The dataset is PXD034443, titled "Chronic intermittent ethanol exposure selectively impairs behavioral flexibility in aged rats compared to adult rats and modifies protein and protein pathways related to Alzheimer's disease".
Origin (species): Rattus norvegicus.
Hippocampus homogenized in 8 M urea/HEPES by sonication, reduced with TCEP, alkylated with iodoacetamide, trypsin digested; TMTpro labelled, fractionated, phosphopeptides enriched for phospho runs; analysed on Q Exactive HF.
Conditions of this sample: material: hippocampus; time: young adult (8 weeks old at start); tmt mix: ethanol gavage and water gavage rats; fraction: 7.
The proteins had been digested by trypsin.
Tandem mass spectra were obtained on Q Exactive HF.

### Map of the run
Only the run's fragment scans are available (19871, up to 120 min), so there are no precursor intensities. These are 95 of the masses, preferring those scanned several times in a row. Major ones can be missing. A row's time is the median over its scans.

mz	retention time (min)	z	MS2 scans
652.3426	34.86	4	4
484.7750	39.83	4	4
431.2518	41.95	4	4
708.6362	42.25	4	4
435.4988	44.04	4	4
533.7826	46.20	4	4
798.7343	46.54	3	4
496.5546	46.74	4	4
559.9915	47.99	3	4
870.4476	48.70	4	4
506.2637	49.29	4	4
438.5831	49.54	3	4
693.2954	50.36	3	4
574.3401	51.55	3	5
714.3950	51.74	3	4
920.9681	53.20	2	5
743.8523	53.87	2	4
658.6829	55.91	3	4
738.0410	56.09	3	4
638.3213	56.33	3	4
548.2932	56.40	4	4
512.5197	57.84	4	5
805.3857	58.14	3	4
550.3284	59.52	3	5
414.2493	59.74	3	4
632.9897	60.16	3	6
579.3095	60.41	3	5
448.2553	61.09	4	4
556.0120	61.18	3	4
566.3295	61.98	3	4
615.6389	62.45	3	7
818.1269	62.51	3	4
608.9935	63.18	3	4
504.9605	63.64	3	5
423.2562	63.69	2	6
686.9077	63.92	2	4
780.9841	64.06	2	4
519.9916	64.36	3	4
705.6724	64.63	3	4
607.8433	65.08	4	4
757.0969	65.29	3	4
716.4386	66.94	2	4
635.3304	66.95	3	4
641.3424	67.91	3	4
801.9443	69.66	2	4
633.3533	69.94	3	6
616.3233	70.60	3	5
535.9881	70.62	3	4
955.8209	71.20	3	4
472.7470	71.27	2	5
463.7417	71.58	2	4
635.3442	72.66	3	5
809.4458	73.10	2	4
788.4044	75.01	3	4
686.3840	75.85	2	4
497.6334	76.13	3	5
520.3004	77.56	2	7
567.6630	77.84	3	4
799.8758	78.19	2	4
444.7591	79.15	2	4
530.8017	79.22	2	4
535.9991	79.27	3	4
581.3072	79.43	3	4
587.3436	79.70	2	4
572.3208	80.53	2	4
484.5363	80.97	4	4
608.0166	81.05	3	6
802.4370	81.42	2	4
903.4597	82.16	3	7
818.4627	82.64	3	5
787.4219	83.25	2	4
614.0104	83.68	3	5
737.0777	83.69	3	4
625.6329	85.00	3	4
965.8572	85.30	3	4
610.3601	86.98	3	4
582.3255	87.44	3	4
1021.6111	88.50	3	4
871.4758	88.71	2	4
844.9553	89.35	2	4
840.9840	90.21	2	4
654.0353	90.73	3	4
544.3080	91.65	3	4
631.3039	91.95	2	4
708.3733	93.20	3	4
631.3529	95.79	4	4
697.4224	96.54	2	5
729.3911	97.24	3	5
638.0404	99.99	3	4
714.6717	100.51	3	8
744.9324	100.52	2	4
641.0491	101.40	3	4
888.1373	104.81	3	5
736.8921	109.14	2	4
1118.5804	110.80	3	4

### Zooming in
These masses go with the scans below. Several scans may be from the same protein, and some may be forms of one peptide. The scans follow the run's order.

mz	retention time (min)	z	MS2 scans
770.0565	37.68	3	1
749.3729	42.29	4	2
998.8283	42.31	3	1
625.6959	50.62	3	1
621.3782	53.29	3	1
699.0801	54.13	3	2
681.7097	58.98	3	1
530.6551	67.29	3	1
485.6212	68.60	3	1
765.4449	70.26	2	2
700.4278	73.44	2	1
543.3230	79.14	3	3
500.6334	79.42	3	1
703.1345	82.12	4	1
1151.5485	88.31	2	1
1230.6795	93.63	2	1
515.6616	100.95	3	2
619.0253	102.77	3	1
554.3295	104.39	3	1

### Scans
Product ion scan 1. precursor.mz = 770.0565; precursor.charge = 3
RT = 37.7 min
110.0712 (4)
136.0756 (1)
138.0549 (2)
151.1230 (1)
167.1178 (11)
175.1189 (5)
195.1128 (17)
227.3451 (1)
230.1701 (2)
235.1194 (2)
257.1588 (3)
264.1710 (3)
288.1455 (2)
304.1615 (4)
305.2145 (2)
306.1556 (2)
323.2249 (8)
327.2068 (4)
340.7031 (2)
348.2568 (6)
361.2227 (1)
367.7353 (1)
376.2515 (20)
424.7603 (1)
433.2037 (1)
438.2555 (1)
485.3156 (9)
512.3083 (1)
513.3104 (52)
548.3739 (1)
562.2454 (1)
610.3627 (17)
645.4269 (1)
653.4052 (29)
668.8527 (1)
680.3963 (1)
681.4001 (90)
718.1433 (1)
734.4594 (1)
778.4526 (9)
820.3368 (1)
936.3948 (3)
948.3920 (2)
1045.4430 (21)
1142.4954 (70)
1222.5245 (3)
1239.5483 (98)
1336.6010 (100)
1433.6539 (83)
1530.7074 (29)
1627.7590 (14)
First choice: [TMTpro]-AHPAPPPPPPPQEEEEER (99%)
Peak labels: 175.12 y1 +R, 304.16 y2 +E, 433.20 y3 +E, 562.25 y4 +E, 820.34 y6 +EE, 948.39 y7 +Q, 1045.44 y8 +P, 1142.50 y9 +P, 1239.55 y10 +P, 1336.60 y11 +P, 1433.65 y12 +P, 1530.71 y13 +P, 1627.76 y14 +P, 376.25 b1 +[TMTpro]-A, 513.31 b2 +H, 257.16 b2^2, 610.36 b3 +P, 681.40 b4 +A, 778.45 b5 +P, 438.26 b6^2 +P, 1222.52 y10-NH3, 348.26 a1, 485.32 a2, 653.41 a4, 167.12 internal PP-CO, 195.11 internal PP, 235.12 internal HP, 306.16 internal HPA, 110.07 H immonium, 305.21 whole tag

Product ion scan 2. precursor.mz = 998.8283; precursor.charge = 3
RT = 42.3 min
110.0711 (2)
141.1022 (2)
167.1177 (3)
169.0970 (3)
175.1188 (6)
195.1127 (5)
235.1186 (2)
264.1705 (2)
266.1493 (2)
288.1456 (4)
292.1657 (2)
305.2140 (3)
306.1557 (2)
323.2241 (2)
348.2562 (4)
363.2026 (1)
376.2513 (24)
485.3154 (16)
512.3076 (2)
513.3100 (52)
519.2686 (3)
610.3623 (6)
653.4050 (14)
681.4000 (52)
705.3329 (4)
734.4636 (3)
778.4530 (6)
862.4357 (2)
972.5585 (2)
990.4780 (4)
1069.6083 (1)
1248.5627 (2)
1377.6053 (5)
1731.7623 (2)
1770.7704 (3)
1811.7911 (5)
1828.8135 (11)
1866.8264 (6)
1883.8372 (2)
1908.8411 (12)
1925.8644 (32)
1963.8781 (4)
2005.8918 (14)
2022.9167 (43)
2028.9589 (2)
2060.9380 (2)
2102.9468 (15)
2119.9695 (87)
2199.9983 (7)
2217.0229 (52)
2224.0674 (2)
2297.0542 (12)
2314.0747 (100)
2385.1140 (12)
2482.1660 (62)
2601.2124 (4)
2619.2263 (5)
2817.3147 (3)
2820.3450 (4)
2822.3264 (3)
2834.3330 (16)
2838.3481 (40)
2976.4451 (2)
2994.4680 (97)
Compared with scan 1, this peptide measures about 686.32 Da heavier. Recurring here: that scan's b1, b2, b3, b4, b5 and y1. Moved by the same mass: scan 1's y2 to 990.48 (y8 here), y4 to 1248.56 (y10 here), y8 to 1731.76 (y14 here), y9 to 1828.81 (y15 here), y10 to 1925.86 (y16 here).
First choice: [TMTpro]-AHPAPPPPPPPQEEEEERGEC[Carbamidomethyl]LAR (99%)
Peak labels: 175.12 y1 +R, 519.27 y4 +C[Carbamidomethyl]LA, 705.33 y6 +GE, 990.48 y8 +ER, 1248.56 y10 +EE, 1377.61 y11 +E, 1731.76 y14 +PQE, 1828.81 y15 +P, 1925.86 y16 +P, 2022.92 y17 +P, 2119.97 y18 +P, 2217.02 y19 +P, 2314.07 y20 +P, 2385.11 y21 +A, 2482.17 y22 +P, 2619.23 y23 +H, 376.25 b1 +[TMTpro]-A, 513.31 b2 +H, 610.36 b3 +P, 681.40 b4 +A, 778.45 b5 +P, 972.56 b7 +PP, 1069.61 b8 +P, 2820.35 b23, 1811.79 y15-NH3, 1908.84 y16-NH3, 2005.89 y17-NH3, 2102.95 y18-NH3, 2200.00 y19-NH3, 2297.05 y20-NH3, 2601.21 y23-H2O, 348.26 a1, 485.32 a2, 653.41 a4, 2994.47 prec, 141.10 internal PA-CO, 167.12 internal PP-CO, 169.10 internal PA, 195.11 internal PP, 235.12 internal HP, 266.15 internal PAP, 292.17 internal PPP, 306.16 internal HPA, 363.20 internal PAPP, 110.07 H immonium, 305.21 whole tag

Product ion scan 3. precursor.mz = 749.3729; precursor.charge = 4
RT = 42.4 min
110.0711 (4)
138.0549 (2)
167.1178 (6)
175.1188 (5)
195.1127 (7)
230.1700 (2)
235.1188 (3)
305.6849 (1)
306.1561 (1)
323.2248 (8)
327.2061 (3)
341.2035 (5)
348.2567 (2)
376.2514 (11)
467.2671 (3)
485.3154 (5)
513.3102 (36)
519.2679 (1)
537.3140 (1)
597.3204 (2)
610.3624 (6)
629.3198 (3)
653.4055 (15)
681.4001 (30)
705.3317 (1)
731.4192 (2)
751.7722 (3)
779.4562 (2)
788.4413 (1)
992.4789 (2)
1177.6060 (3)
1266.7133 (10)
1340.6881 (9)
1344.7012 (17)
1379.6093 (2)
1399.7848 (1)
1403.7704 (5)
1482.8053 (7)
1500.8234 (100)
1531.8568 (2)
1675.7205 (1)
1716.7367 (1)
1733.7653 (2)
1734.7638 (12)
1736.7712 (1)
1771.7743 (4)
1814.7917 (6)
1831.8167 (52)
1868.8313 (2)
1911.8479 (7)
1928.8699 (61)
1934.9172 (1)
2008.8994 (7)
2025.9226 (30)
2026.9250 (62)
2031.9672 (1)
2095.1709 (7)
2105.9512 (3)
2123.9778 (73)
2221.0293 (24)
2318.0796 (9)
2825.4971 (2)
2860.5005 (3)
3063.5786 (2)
The same neutral mass as scan 2, in a different charge state and at about the same time. The peaks in common include that scan's b1, b2, b3, b4, y1, y4 and y6.
First choice: [TMTpro]-AHPAPPPPPPPQEEEEERGEC[Carbamidomethyl]LAR (90%)
Peak labels: 175.12 y1 +R, 519.27 y4 +C[Carbamidomethyl]LA, 705.33 y6 +GE, 376.25 b1 +[TMTpro]-A, 513.31 b2 +H, 610.36 b3 +P, 305.68 b3^2, 681.40 b4 +A, 341.20 b4^2, 348.26 a1, 485.32 a2, 653.41 a4, 110.07 H immonium

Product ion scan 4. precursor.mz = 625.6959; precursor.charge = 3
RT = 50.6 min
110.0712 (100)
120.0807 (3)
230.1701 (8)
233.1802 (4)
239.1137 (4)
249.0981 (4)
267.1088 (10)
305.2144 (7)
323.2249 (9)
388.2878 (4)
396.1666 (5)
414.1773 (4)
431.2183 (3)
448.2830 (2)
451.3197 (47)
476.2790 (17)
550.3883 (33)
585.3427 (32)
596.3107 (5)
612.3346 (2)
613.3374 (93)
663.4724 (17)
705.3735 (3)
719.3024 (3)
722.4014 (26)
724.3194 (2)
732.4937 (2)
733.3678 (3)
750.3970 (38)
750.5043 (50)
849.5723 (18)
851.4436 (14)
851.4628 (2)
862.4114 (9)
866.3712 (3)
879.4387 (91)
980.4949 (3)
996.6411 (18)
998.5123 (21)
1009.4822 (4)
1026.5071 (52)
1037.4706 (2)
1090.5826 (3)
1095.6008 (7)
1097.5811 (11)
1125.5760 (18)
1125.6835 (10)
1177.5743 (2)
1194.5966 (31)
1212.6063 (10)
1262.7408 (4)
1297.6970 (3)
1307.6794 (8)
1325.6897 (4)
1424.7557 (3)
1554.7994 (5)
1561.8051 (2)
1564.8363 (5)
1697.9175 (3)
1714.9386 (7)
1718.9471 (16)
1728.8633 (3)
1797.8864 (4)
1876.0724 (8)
First choice: [TMTpro]-GNHHEFVSLVK[TMTpro] (99%)
Peak labels: 451.32 y1 +K[TMTpro], 550.39 y2 +V, 663.47 y3 +L, 750.50 y4 +S, 849.57 y5 +V, 996.64 y6 +F, 1125.68 y7 +E, 1262.74 y8 +H, 476.28 b2 +[TMTpro]-GN, 613.34 b3 +H, 750.40 b4 +H, 879.44 b5 +E, 1026.51 b6 +F, 1125.58 b7 +V, 1212.61 b8 +S, 1325.69 b9 +L, 1424.76 b10 +V, 732.49 y4-H2O, 596.31 b3-NH3, 733.37 b4-NH3, 862.41 b5-NH3, 431.22 b5-H2O^2, 1009.48 b6-NH3, 1194.60 b8-H2O, 1307.68 b9-H2O, 448.28 a2, 585.34 a3, 722.40 a4, 851.44 a5, 998.51 a6, 1097.58 a7, 1297.70 a9, 239.11 internal HE-CO, 249.10 internal HE-H2O, 267.11 internal HE, 396.17 internal HEF-H2O, 414.18 internal HEF, 110.07 H immonium, 120.08 F immonium, 305.21 whole tag

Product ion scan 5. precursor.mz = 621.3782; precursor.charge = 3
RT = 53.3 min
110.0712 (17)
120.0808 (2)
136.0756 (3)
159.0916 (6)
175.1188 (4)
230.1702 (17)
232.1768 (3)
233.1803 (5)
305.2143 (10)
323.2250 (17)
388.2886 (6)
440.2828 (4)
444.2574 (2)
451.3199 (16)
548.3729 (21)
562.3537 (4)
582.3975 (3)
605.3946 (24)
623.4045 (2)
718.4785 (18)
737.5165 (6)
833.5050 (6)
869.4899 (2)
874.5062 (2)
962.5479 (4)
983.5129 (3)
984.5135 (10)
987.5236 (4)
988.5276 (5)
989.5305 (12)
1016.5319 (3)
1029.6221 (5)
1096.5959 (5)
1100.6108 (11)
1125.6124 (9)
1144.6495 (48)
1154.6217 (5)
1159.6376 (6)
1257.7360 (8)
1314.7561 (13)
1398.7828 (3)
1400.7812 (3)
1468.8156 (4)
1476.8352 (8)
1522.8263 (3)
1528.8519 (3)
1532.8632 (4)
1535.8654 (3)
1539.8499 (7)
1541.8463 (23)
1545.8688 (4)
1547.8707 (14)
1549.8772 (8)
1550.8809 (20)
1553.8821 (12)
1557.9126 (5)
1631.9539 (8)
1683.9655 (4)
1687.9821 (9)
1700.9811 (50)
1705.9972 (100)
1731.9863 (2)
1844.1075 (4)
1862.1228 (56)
First choice: [TMTpro]-K[TMTpro]YEDIGPK[TMTpro] (99%)
Peak labels: 451.32 y1 +K[TMTpro], 548.37 y2 +P, 605.39 y3 +G, 718.48 y4 +I, 833.51 y5 +D, 962.55 y6 +E, 1125.61 y7 +Y, 737.52 b1 +[TMTpro]-K[TMTpro], 1029.62 b3 +YE, 1144.65 b4 +D, 1257.74 b5 +I, 1314.76 b6 +G, 1862.12 prec, 136.08 Y immonium, 305.21 whole tag

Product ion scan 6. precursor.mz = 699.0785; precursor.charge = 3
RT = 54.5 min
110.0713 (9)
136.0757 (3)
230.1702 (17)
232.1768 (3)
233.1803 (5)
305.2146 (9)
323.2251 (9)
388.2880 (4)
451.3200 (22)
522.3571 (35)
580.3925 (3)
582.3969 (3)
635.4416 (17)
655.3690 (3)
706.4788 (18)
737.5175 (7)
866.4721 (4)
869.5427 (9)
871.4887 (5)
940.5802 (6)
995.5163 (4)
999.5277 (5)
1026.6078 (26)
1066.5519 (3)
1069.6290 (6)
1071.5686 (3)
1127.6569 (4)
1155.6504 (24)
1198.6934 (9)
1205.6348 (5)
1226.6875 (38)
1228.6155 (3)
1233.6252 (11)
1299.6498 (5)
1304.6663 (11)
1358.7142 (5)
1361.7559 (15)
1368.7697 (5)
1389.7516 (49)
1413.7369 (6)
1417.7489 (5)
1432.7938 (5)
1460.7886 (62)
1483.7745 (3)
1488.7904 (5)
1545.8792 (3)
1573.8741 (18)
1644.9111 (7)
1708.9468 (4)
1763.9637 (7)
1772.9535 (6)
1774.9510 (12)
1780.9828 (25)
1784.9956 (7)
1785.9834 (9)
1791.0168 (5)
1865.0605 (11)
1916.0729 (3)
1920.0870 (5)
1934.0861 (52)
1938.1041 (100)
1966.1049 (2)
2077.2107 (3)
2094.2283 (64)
First choice: [TMTpro]-K[TMTpro]SSDEAYAIAK[TMTpro] (99%)
Peak labels: 451.32 y1 +K[TMTpro], 522.36 y2 +A, 635.44 y3 +I, 706.48 y4 +A, 869.54 y5 +Y, 940.58 y6 +A, 1069.63 y7 +E, 1358.71 y10 +SSD, 737.52 b1 +[TMTpro]-K[TMTpro], 1026.61 b4 +SSD, 1155.65 b5 +E, 1226.69 b6 +A, 1389.75 b7 +Y, 1460.79 b8 +A, 1573.87 b9 +I, 1644.91 b10 +A, 1127.66 a5, 1198.69 a6, 1361.76 a7, 1432.79 a8, 1545.88 a9, 136.08 Y immonium, 305.21 whole tag

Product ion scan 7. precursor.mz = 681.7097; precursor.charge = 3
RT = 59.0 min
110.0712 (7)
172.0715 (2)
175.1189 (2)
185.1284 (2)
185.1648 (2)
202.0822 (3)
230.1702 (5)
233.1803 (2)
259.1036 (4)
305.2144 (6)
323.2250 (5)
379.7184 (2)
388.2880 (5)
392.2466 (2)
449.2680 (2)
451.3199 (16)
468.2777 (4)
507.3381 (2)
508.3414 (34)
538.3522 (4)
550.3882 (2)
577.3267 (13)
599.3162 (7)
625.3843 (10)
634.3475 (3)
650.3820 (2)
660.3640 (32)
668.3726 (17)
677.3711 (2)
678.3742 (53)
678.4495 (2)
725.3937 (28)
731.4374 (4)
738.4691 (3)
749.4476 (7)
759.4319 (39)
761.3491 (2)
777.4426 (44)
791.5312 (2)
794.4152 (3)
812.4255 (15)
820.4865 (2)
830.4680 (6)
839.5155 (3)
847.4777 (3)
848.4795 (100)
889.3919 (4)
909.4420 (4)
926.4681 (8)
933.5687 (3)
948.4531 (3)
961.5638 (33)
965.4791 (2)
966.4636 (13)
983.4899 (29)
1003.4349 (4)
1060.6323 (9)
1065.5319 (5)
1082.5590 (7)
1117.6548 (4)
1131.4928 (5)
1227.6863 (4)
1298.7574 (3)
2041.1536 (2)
First choice: [TMTpro]-SGQTVALVGNSGC[Carbamidomethyl]GK[TMTpro] (99%)
Peak labels: 451.32 y1 +K[TMTpro], 508.34 y2 +G, 668.37 y3 +C[Carbamidomethyl], 725.39 y4 +G, 812.43 y5 +S, 926.47 y6 +N, 983.49 y7 +G, 1082.56 y8 +V, 392.25 b1 +[TMTpro]-S, 449.27 b2 +G, 577.33 b3 +Q, 678.37 b4 +T, 777.44 b5 +V, 848.48 b6 +A, 961.56 b7 +L, 1060.63 b8 +V, 1117.65 b9 +G, 794.42 y5-H2O, 909.44 y6-NH3, 965.48 y7-H2O, 966.46 y7-NH3, 1065.53 y8-NH3, 660.36 b4-H2O, 759.43 b5-H2O, 830.47 b6-H2O, 650.38 a4, 749.45 a5, 820.49 a6, 933.57 a7, 172.07 internal GN, 185.13 internal AL, 202.08 internal NS, 259.10 internal GNS, 305.21 whole tag

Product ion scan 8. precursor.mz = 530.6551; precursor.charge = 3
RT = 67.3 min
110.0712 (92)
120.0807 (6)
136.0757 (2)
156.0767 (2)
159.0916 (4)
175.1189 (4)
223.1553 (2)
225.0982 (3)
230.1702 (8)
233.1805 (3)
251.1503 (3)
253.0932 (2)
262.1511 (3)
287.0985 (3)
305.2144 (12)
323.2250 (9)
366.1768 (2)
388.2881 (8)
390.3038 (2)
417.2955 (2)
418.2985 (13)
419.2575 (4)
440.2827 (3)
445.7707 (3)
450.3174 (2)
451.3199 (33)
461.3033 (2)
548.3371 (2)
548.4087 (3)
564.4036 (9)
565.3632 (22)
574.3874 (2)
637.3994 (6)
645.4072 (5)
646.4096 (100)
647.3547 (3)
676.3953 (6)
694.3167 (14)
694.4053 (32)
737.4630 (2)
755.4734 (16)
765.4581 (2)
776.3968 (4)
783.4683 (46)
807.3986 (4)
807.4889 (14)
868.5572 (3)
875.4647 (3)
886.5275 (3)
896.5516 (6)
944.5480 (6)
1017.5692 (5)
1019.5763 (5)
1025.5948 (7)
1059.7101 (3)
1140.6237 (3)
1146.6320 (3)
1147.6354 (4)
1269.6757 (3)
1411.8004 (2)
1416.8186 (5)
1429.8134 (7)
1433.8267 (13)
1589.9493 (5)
First choice: [TMTpro]-LLDHLENK[TMTpro] (99%)
Peak labels: 451.32 y1 +K[TMTpro], 565.36 y2 +N, 694.41 y3 +E, 807.49 y4 +L, 944.55 y5 +H, 418.30 b1 +[TMTpro]-L, 646.41 b3 +LD, 783.47 b4 +H, 896.55 b5 +L, 1025.59 b6 +E, 548.34 y2-NH3, 676.40 y3-H2O, 765.46 b4-H2O, 390.30 a1, 755.47 a4, 868.56 a5, 1589.95 prec, 223.16 internal HL-CO, 225.10 internal DH-CO, 251.15 internal HL, 253.09 internal DH, 366.18 internal LDH, 110.07 H immonium, 305.21 whole tag

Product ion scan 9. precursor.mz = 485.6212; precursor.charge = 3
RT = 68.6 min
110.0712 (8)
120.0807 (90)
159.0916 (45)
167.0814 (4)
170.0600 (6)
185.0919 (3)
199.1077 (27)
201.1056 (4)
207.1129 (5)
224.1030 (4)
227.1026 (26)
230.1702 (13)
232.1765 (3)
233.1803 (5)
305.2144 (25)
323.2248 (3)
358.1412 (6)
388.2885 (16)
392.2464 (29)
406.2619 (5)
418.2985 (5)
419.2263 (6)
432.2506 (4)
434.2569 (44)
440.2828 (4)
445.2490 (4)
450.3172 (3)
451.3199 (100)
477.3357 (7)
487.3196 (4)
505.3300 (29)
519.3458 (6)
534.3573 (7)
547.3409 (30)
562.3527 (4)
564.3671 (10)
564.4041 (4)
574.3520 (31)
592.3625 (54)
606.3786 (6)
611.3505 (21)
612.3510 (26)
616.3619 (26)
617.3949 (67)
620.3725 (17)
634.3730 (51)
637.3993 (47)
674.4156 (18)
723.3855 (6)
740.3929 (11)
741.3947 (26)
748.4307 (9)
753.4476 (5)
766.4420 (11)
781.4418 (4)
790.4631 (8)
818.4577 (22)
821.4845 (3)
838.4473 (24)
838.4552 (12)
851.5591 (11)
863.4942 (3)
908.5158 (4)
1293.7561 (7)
First choice: [TMTpro]-SISPEWK[TMTpro] (99%)
Peak labels: 451.32 y1 +K[TMTpro], 637.40 y2 +W, 766.44 y3 +E, 863.49 y4 +P, 432.25 y4^2, 392.25 b1 +[TMTpro]-S, 505.33 b2 +I, 592.36 b3 +S, 818.46 b5 +PE, 620.37 y2-NH3, 748.43 y3-H2O, 487.32 b2-H2O, 574.35 b3-H2O, 477.34 a2, 564.37 a3, 790.46 a5, 159.09 W immonium, 305.21 whole tag

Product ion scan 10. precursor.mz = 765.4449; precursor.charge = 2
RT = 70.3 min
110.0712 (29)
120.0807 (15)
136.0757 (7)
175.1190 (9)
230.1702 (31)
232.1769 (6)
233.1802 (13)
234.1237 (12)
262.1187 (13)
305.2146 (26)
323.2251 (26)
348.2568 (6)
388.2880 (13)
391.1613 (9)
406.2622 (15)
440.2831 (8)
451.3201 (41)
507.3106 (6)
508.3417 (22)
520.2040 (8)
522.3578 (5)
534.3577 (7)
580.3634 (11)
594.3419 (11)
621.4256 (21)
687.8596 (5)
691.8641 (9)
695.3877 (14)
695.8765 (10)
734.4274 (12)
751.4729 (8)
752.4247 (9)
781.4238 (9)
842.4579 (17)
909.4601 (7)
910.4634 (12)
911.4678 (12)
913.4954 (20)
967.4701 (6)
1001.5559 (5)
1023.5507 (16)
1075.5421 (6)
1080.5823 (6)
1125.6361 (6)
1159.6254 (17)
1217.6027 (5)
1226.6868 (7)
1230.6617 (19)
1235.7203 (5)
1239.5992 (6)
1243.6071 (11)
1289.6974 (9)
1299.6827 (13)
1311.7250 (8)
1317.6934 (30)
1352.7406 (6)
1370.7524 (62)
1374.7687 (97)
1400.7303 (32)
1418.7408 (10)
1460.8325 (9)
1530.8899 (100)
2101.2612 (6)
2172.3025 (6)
First choice: [TMTpro]-TTSWELGK[TMTpro] (90%)
Peak labels: 451.32 y1 +K[TMTpro], 508.34 y2 +G, 621.43 y3 +L, 406.26 b1 +[TMTpro]-T, 507.31 b2 +T, 594.34 b3 +S, 909.46 b5 +WE, 305.21 whole tag

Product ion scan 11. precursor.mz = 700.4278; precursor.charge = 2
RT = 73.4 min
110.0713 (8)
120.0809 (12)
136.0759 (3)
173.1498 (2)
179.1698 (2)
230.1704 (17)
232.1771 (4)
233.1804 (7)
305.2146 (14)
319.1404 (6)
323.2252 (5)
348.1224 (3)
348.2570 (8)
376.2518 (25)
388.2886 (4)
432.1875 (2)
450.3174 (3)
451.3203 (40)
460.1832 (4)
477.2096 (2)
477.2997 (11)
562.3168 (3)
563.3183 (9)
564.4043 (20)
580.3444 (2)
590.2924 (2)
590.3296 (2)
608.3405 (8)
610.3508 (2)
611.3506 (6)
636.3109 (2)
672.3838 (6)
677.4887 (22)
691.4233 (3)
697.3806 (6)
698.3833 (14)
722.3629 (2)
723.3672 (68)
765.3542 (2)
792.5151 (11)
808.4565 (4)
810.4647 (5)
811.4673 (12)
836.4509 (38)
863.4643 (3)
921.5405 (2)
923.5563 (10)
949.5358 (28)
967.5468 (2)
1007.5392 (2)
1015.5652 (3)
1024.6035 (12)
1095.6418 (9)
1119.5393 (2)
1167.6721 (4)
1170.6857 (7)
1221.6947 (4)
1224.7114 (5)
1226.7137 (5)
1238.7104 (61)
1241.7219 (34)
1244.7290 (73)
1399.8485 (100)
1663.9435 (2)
First choice: [TMTpro]-ATMDIIK[TMTpro] (99%)
Peak labels: 451.32 y1 +K[TMTpro], 564.40 y2 +I, 677.49 y3 +I, 792.52 y4 +D, 923.56 y5 +M, 1024.60 y6 +T, 376.25 b1 +[TMTpro]-A, 477.30 b2 +T, 608.34 b3 +M, 723.37 b4 +D, 836.45 b5 +I, 949.54 b6 +I, 590.33 b3-H2O, 348.26 a1, 580.34 a3, 808.46 a5, 921.54 a6, 691.42 prec-H2O^2, 1399.85 prec, 348.12 internal TMD, 305.21 whole tag

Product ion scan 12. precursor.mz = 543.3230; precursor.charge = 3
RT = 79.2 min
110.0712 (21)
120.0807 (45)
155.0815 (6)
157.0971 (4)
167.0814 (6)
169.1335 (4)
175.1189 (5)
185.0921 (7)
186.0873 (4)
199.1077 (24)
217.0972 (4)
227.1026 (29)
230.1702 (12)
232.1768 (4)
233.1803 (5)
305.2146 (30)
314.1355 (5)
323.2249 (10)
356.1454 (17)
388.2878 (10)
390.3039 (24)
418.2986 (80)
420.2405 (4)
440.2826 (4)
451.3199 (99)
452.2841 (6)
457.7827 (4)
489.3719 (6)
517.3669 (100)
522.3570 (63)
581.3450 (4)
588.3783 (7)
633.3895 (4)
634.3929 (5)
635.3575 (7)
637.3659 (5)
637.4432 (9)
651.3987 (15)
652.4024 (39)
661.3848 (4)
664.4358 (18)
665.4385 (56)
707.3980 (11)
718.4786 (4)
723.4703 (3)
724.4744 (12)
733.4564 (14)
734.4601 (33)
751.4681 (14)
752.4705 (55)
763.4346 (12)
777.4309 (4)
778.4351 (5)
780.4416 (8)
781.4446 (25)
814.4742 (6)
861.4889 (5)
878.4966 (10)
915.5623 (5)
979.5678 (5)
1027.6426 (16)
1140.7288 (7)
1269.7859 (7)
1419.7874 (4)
First choice: [TMTpro]-IVFSPEEAK[TMTpro] (99%)
Peak labels: 451.32 y1 +K[TMTpro], 522.36 y2 +A, 651.40 y3 +E, 780.44 y4 +E, 418.30 b1 +[TMTpro]-I, 517.37 b2 +V, 664.44 b3 +F, 751.47 b4 +S, 633.39 y3-H2O, 733.46 b4-H2O, 390.30 a1, 489.37 a2, 723.47 a4, 157.10 internal SP-CO, 167.08 internal SP-H2O, 185.09 internal SP, 199.11 internal PE-CO, 227.10 internal PE, 314.14 internal SPE, 356.15 internal PEE, 120.08 F immonium, 305.21 whole tag

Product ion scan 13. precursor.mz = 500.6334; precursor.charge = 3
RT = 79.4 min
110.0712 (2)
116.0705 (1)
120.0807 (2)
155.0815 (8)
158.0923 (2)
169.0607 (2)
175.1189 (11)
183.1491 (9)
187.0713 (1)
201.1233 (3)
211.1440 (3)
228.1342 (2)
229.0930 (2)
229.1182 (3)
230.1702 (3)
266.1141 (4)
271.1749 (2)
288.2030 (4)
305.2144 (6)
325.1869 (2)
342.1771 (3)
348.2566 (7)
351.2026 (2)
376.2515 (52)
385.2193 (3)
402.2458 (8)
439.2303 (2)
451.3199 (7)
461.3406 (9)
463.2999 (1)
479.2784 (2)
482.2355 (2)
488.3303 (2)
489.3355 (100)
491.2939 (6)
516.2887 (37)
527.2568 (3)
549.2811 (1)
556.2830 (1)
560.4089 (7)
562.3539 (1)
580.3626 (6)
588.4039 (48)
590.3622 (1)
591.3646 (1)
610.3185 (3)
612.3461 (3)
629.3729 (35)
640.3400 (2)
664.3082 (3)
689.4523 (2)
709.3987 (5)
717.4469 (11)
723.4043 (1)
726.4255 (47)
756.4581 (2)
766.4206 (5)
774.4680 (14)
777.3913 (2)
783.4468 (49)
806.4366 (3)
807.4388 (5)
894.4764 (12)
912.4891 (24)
First choice: [TMTpro]-ALVEGPLNNLR (99%)
Peak labels: 175.12 y1 +R, 288.20 y2 +L, 402.25 y3 +N, 516.29 y4 +N, 629.37 y5 +L, 726.43 y6 +P, 783.45 y7 +G, 912.49 y8 +E, 376.25 b1 +[TMTpro]-A, 489.34 b2 +L, 588.40 b3 +V, 717.45 b4 +E, 774.47 b5 +G, 158.09 y1-NH3, 271.17 y2-NH3, 385.22 y3-NH3, 612.35 y5-NH3, 709.40 y6-NH3, 766.42 y7-NH3, 894.48 y8-H2O, 756.46 b5-H2O, 348.26 a1, 461.34 a2, 560.41 a3, 689.45 a4, 155.08 internal GP, 169.06 internal EG-H2O, 183.15 internal PL-CO, 187.07 internal EG, 201.12 internal VE-CO, 211.14 internal PL, 228.13 internal LN, 229.09 internal NN, 229.12 internal VE, 325.19 internal PLN, 342.18 internal LNN, 439.23 internal PLNN, 305.21 whole tag

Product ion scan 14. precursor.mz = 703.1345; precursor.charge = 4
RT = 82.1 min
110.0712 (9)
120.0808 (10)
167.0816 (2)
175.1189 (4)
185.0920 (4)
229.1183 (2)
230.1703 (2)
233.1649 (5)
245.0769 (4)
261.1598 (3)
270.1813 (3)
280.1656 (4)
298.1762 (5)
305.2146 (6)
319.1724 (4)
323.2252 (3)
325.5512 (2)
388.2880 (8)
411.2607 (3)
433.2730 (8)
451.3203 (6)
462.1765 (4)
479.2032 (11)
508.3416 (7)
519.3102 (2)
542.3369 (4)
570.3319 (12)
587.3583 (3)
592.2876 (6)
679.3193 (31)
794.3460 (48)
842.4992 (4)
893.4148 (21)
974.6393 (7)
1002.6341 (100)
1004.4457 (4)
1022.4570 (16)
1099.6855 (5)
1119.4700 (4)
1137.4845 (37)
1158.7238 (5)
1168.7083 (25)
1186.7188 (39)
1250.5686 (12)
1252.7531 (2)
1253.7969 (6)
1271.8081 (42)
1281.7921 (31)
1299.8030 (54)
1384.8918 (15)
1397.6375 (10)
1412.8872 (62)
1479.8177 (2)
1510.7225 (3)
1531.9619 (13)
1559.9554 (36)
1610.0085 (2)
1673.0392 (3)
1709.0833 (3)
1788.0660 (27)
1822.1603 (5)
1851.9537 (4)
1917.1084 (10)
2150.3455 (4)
First choice: [TMTpro]-QHK[TMTpro]PSIIFIDEVDSLC[Carbamidomethyl]GSR (99%)
Peak labels: 175.12 y1 +R, 319.17 y3 +GS, 479.20 y4 +C[Carbamidomethyl], 592.29 y5 +L, 679.32 y6 +S, 794.35 y7 +D, 893.41 y8 +V, 1022.46 y9 +E, 1137.48 y10 +D, 1250.57 y11 +I, 1397.64 y12 +F, 1510.72 y13 +I, 433.27 b1 +[TMTpro]-Q, 570.33 b2 +H, 1002.63 b3 +K[TMTpro], 1099.69 b4 +P, 1186.72 b5 +S, 1299.80 b6 +I, 1412.89 b7 +I, 1559.96 b8 +F, 1673.04 b9 +I, 1788.07 b10 +D, 1917.11 b11 +E, 462.18 y4-NH3, 1004.45 y9-H2O, 1119.47 y10-H2O, 1168.71 b5-H2O, 1281.79 b6-H2O, 542.34 a2, 974.64 a3, 1158.72 a5, 1271.81 a6, 1384.89 a7, 1531.96 a8, 167.08 internal PS-H2O, 185.09 internal PS, 229.12 internal ID, 233.16 internal IF-CO, 245.08 internal DE, 261.16 internal IF, 280.17 internal PSI-H2O, 298.18 internal PSI, 411.26 internal PSII, 110.07 H immonium, 120.08 F immonium, 305.21 whole tag

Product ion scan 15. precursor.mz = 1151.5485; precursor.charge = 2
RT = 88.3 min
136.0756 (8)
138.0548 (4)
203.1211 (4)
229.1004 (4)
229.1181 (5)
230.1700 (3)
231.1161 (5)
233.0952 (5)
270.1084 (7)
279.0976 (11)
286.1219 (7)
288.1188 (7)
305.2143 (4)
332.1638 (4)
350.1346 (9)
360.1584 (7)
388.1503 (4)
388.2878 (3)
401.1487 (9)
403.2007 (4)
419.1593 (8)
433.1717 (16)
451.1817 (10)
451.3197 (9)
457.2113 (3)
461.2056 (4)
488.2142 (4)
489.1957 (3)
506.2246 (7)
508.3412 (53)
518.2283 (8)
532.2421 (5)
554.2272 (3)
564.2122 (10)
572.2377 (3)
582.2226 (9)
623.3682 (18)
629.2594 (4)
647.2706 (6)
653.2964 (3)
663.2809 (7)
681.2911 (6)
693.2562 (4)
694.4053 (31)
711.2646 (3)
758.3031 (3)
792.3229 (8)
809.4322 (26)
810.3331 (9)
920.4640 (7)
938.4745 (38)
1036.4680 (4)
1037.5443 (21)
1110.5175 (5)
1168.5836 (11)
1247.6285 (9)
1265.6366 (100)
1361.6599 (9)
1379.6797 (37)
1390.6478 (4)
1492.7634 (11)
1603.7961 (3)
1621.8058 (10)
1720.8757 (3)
First choice: YDATMVEINPMVEDADGK[TMTpro] (99%)
Peak labels: 451.32 y1 +K[TMTpro], 508.34 y2 +G, 623.37 y3 +D, 694.41 y4 +A, 809.43 y5 +D, 938.47 y6 +E, 1037.54 y7 +V, 1168.58 y8 +M, 1265.64 y9 +P, 1379.68 y10 +N, 1492.76 y11 +I, 1621.81 y12 +E, 1720.88 y13 +V, 279.10 b2 +YD, 350.13 b3 +A, 451.18 b4 +T, 582.22 b5 +M, 681.29 b6 +V, 810.33 b7 +E, 920.46 y6-H2O, 1247.63 y9-H2O, 1361.66 y10-H2O, 1603.80 y12-H2O, 433.17 b4-H2O, 564.21 b5-H2O, 663.28 b6-H2O, 792.32 b7-H2O, 554.23 a5, 653.30 a6, 203.12 internal MV-CO, 229.10 internal PM, 229.12 internal VE, 231.12 internal MV, 233.10 internal TM, 270.11 internal DAT-H2O, 288.12 internal DAT, 332.16 internal TMV, 360.16 internal MVE, 403.20 internal ATMV, 419.16 internal DATM, 457.21 internal PMVE, 461.21 internal TMVE, 572.24 internal PMVED, 136.08 Y immonium, 305.21 whole tag

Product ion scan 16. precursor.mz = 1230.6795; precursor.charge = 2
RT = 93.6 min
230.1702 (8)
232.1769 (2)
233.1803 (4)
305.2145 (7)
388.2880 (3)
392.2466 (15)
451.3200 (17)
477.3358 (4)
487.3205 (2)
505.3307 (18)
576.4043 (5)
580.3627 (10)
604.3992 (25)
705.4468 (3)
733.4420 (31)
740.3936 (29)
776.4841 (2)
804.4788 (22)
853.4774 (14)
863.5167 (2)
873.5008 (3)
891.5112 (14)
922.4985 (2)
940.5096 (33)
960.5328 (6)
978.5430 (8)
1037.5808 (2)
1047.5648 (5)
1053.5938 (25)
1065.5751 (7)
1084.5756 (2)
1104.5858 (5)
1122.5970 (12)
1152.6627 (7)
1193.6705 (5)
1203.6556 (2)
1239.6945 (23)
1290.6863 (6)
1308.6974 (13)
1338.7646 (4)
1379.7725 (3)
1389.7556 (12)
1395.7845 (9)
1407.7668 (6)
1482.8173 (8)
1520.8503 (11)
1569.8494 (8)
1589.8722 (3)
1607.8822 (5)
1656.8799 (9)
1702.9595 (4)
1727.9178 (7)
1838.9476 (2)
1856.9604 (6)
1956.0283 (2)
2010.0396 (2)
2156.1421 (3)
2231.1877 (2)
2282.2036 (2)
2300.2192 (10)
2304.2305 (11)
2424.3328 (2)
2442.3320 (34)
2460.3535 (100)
First choice: [TMTpro]-SLVEASSSGVSVLSLC[Carbamidomethyl]EK[TMTpro] (99%)
Peak labels: 451.32 y1 +K[TMTpro], 580.36 y2 +E, 740.39 y3 +C[Carbamidomethyl], 853.48 y4 +L, 940.51 y5 +S, 1053.59 y6 +L, 1152.66 y7 +V, 1239.69 y8 +S, 1338.76 y9 +V, 1395.78 y10 +G, 1482.82 y11 +S, 1569.85 y12 +S, 1656.88 y13 +S, 1727.92 y14 +A, 1856.96 y15 +E, 1956.03 y16 +V, 392.25 b1 +[TMTpro]-S, 505.33 b2 +L, 604.40 b3 +V, 733.44 b4 +E, 804.48 b5 +A, 891.51 b6 +S, 978.54 b7 +S, 1065.58 b8 +S, 1122.60 b9 +G, 1308.70 b11 +VS, 1407.77 b12 +V, 1520.85 b13 +L, 1607.88 b14 +S, 2010.04 b17 +LC[Carbamidomethyl]E, 922.50 y5-H2O, 1838.95 y15-H2O, 487.32 b2-H2O, 873.50 b6-H2O, 960.53 b7-H2O, 1047.56 b8-H2O, 1104.59 b9-H2O, 1203.66 b10-H2O, 1290.69 b11-H2O, 1389.76 b12-H2O, 1589.87 b14-H2O, 1702.96 b15-H2O, 477.34 a2, 576.40 a3, 705.45 a4, 776.48 a5, 863.52 a6, 1037.58 a8, 1379.77 a12, 2460.35 prec, 305.21 whole tag

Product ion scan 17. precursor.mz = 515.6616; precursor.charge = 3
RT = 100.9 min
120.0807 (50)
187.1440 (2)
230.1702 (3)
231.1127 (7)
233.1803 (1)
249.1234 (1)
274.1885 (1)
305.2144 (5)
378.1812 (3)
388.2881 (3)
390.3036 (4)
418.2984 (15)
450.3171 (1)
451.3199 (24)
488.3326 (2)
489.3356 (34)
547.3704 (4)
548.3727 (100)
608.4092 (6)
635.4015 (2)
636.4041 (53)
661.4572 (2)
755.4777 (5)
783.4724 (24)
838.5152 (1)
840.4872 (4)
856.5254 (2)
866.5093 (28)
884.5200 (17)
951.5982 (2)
First choice: [TMTpro]-IAFFTLPK[TMTpro] (99%)
Peak labels: 451.32 y1 +K[TMTpro], 548.37 y2 +P, 661.46 y3 +L, 418.30 b1 +[TMTpro]-I, 489.34 b2 +A, 636.40 b3 +F, 783.47 b4 +F, 884.52 b5 +T, 866.51 b5-H2O, 390.30 a1, 608.41 a3, 755.48 a4, 856.53 a5, 231.11 internal FT-H2O, 249.12 internal FT, 120.08 F immonium, 305.21 whole tag

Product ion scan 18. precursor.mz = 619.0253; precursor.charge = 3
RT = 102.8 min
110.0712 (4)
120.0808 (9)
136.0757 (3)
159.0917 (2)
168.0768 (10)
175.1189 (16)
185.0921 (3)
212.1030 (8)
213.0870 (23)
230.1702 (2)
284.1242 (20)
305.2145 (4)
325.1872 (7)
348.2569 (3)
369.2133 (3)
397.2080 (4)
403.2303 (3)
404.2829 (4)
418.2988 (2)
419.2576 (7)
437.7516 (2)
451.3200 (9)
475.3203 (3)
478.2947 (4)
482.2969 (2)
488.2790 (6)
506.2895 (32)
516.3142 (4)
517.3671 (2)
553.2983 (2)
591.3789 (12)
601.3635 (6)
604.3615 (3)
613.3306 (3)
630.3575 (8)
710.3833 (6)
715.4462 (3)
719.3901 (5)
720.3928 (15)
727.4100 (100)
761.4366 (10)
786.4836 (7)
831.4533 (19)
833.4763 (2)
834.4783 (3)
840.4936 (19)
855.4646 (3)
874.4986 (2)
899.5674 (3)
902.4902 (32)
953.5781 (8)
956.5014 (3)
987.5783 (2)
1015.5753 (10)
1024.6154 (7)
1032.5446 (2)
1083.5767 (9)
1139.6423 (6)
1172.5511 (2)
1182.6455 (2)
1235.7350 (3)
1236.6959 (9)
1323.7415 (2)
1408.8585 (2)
First choice: [TMTpro]-NSLPDALLPNLLDR (99%)
Peak labels: 175.12 y1 +R, 403.23 y3 +LD, 516.31 y4 +L, 630.36 y5 +N, 727.41 y6 +P, 840.49 y7 +L, 953.58 y8 +L, 1024.62 y9 +A, 1139.64 y10 +D, 1236.70 y11 +P, 419.26 b1 +[TMTpro]-N, 506.29 b2 +S, 831.45 b5 +LPD, 902.49 b6 +A, 1015.58 b7 +L, 613.33 y5-NH3, 710.38 y6-NH3, 488.28 b2-H2O, 601.36 b3-H2O, 478.29 a2, 591.38 a3, 874.50 a6, 987.58 a7, 185.09 internal PD-CO, 212.10 internal PN, 213.09 internal PD, 284.12 internal PDA, 325.19 internal LPN, 397.21 internal LPDA, 553.30 internal PNLLD, 305.21 whole tag

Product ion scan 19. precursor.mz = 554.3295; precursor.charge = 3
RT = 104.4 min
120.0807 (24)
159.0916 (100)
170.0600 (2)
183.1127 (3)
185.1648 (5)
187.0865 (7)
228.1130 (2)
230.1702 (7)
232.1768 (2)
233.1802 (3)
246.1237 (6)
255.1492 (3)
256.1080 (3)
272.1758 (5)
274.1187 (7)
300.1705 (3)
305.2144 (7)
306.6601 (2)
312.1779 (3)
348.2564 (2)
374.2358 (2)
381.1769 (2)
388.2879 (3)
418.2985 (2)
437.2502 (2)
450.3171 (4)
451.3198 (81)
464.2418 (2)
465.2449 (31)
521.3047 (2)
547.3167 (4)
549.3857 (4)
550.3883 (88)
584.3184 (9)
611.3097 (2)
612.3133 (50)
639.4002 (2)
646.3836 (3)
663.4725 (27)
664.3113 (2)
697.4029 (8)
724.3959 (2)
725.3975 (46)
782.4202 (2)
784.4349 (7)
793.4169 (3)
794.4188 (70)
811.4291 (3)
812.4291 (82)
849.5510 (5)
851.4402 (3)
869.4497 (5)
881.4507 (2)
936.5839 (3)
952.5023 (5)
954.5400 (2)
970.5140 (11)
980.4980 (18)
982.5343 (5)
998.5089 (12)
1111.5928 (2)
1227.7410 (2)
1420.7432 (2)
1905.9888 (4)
First choice: [TMTpro]-C[Carbamidomethyl]FLSWLVK[TMTpro] (99%)
Peak labels: 451.32 y1 +K[TMTpro], 550.39 y2 +V, 663.47 y3 +L, 849.55 y4 +W, 936.58 y5 +S, 465.24 b1 +[TMTpro]-C[Carbamidomethyl], 612.31 b2 +F, 725.40 b3 +L, 812.43 b4 +S, 998.51 b5 +W, 1111.59 b6 +L, 794.42 b4-H2O, 980.50 b5-H2O, 437.25 a1, 584.32 a2, 697.40 a3, 784.43 a4, 970.51 a5, 246.12 internal SW-CO, 256.11 internal SW-H2O, 272.18 internal WL-CO, 274.12 internal SW, 300.17 internal WL, 120.08 F immonium, 159.09 W immonium, 305.21 whole tag

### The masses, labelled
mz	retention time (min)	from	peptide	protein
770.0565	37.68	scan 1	[TMTpro]-AHPAPPPPPPPQEEEEER	Apba1
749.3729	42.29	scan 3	[TMTpro]-AHPAPPPPPPPQEEEEERGEC[Carbamidomethyl]LAR	Apba1
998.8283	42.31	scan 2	[TMTpro]-AHPAPPPPPPPQEEEEERGEC[Carbamidomethyl]LAR	Apba1
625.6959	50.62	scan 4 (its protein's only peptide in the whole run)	[TMTpro]-GNHHEFVSLVK[TMTpro]	Vps26b (rests on one peptide)
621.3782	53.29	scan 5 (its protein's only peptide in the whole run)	[TMTpro]-K[TMTpro]YEDIGPK[TMTpro]	Clgn (rests on one peptide)
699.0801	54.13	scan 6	[TMTpro]-K[TMTpro]SSDEAYAIAK[TMTpro]	Sucla2
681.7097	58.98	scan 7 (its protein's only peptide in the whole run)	[TMTpro]-SGQTVALVGNSGC[Carbamidomethyl]GK[TMTpro]	Abcb1a (or a close relative) (rests on one peptide)
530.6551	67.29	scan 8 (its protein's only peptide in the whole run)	[TMTpro]-LLDHLENK[TMTpro]	UDP-glucose glycoprotein glucosyltransferase 2 (A0A8I6AAP2) (rests on one peptide)
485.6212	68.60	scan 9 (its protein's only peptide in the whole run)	[TMTpro]-SISPEWK[TMTpro]	Myo1c (rests on one peptide)
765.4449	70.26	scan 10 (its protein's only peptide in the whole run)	[TMTpro]-TTSWELGK[TMTpro]	Aarsd1 (rests on one peptide)
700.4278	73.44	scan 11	[TMTpro]-ATMDIIK[TMTpro]	Sucla2
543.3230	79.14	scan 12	[TMTpro]-IVFSPEEAK[TMTpro]	Sucla2
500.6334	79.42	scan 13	[TMTpro]-ALVEGPLNNLR	Upf1
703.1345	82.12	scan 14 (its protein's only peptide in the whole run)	[TMTpro]-QHK[TMTpro]PSIIFIDEVDSLC[Carbamidomethyl]GSR	Vps4a (rests on one peptide)
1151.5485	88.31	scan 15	YDATMVEINPMVEDADGK[TMTpro]	Sucla2
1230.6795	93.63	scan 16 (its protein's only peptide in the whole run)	[TMTpro]-SLVEASSSGVSVLSLC[Carbamidomethyl]EK[TMTpro]	Pa2g4 (rests on one peptide)
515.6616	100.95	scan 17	[TMTpro]-IAFFTLPK[TMTpro]	Upf1
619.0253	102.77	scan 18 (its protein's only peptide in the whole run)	[TMTpro]-NSLPDALLPNLLDR	Dock7 (rests on one peptide)
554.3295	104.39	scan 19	[TMTpro]-C[Carbamidomethyl]FLSWLVK[TMTpro]	Upf1

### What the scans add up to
- Scans 1, 2 and 3: 2 peptides of Amyloid-beta A4 precursor protein-binding family A member 1 (Apba1, O35430). These scans cover residues 55-78 of its 839 residues.
- Scans 6, 11, 12 and 15: 4 peptides of Succinate--CoA ligase [ADP-forming] subunit beta, mitochondrial (Sucla2, A0A8I6A1U8). These scans cover residues 80-90, 123-131, 252-269 and 318-324 of its 451 residues.
- Scans 13, 17 and 19: 3 peptides of Regulator of nonsense transcripts 1 (Upf1, A0A0U1RS25). These scans cover residues 232-239, 337-344 and 903-913 of its 1124 residues.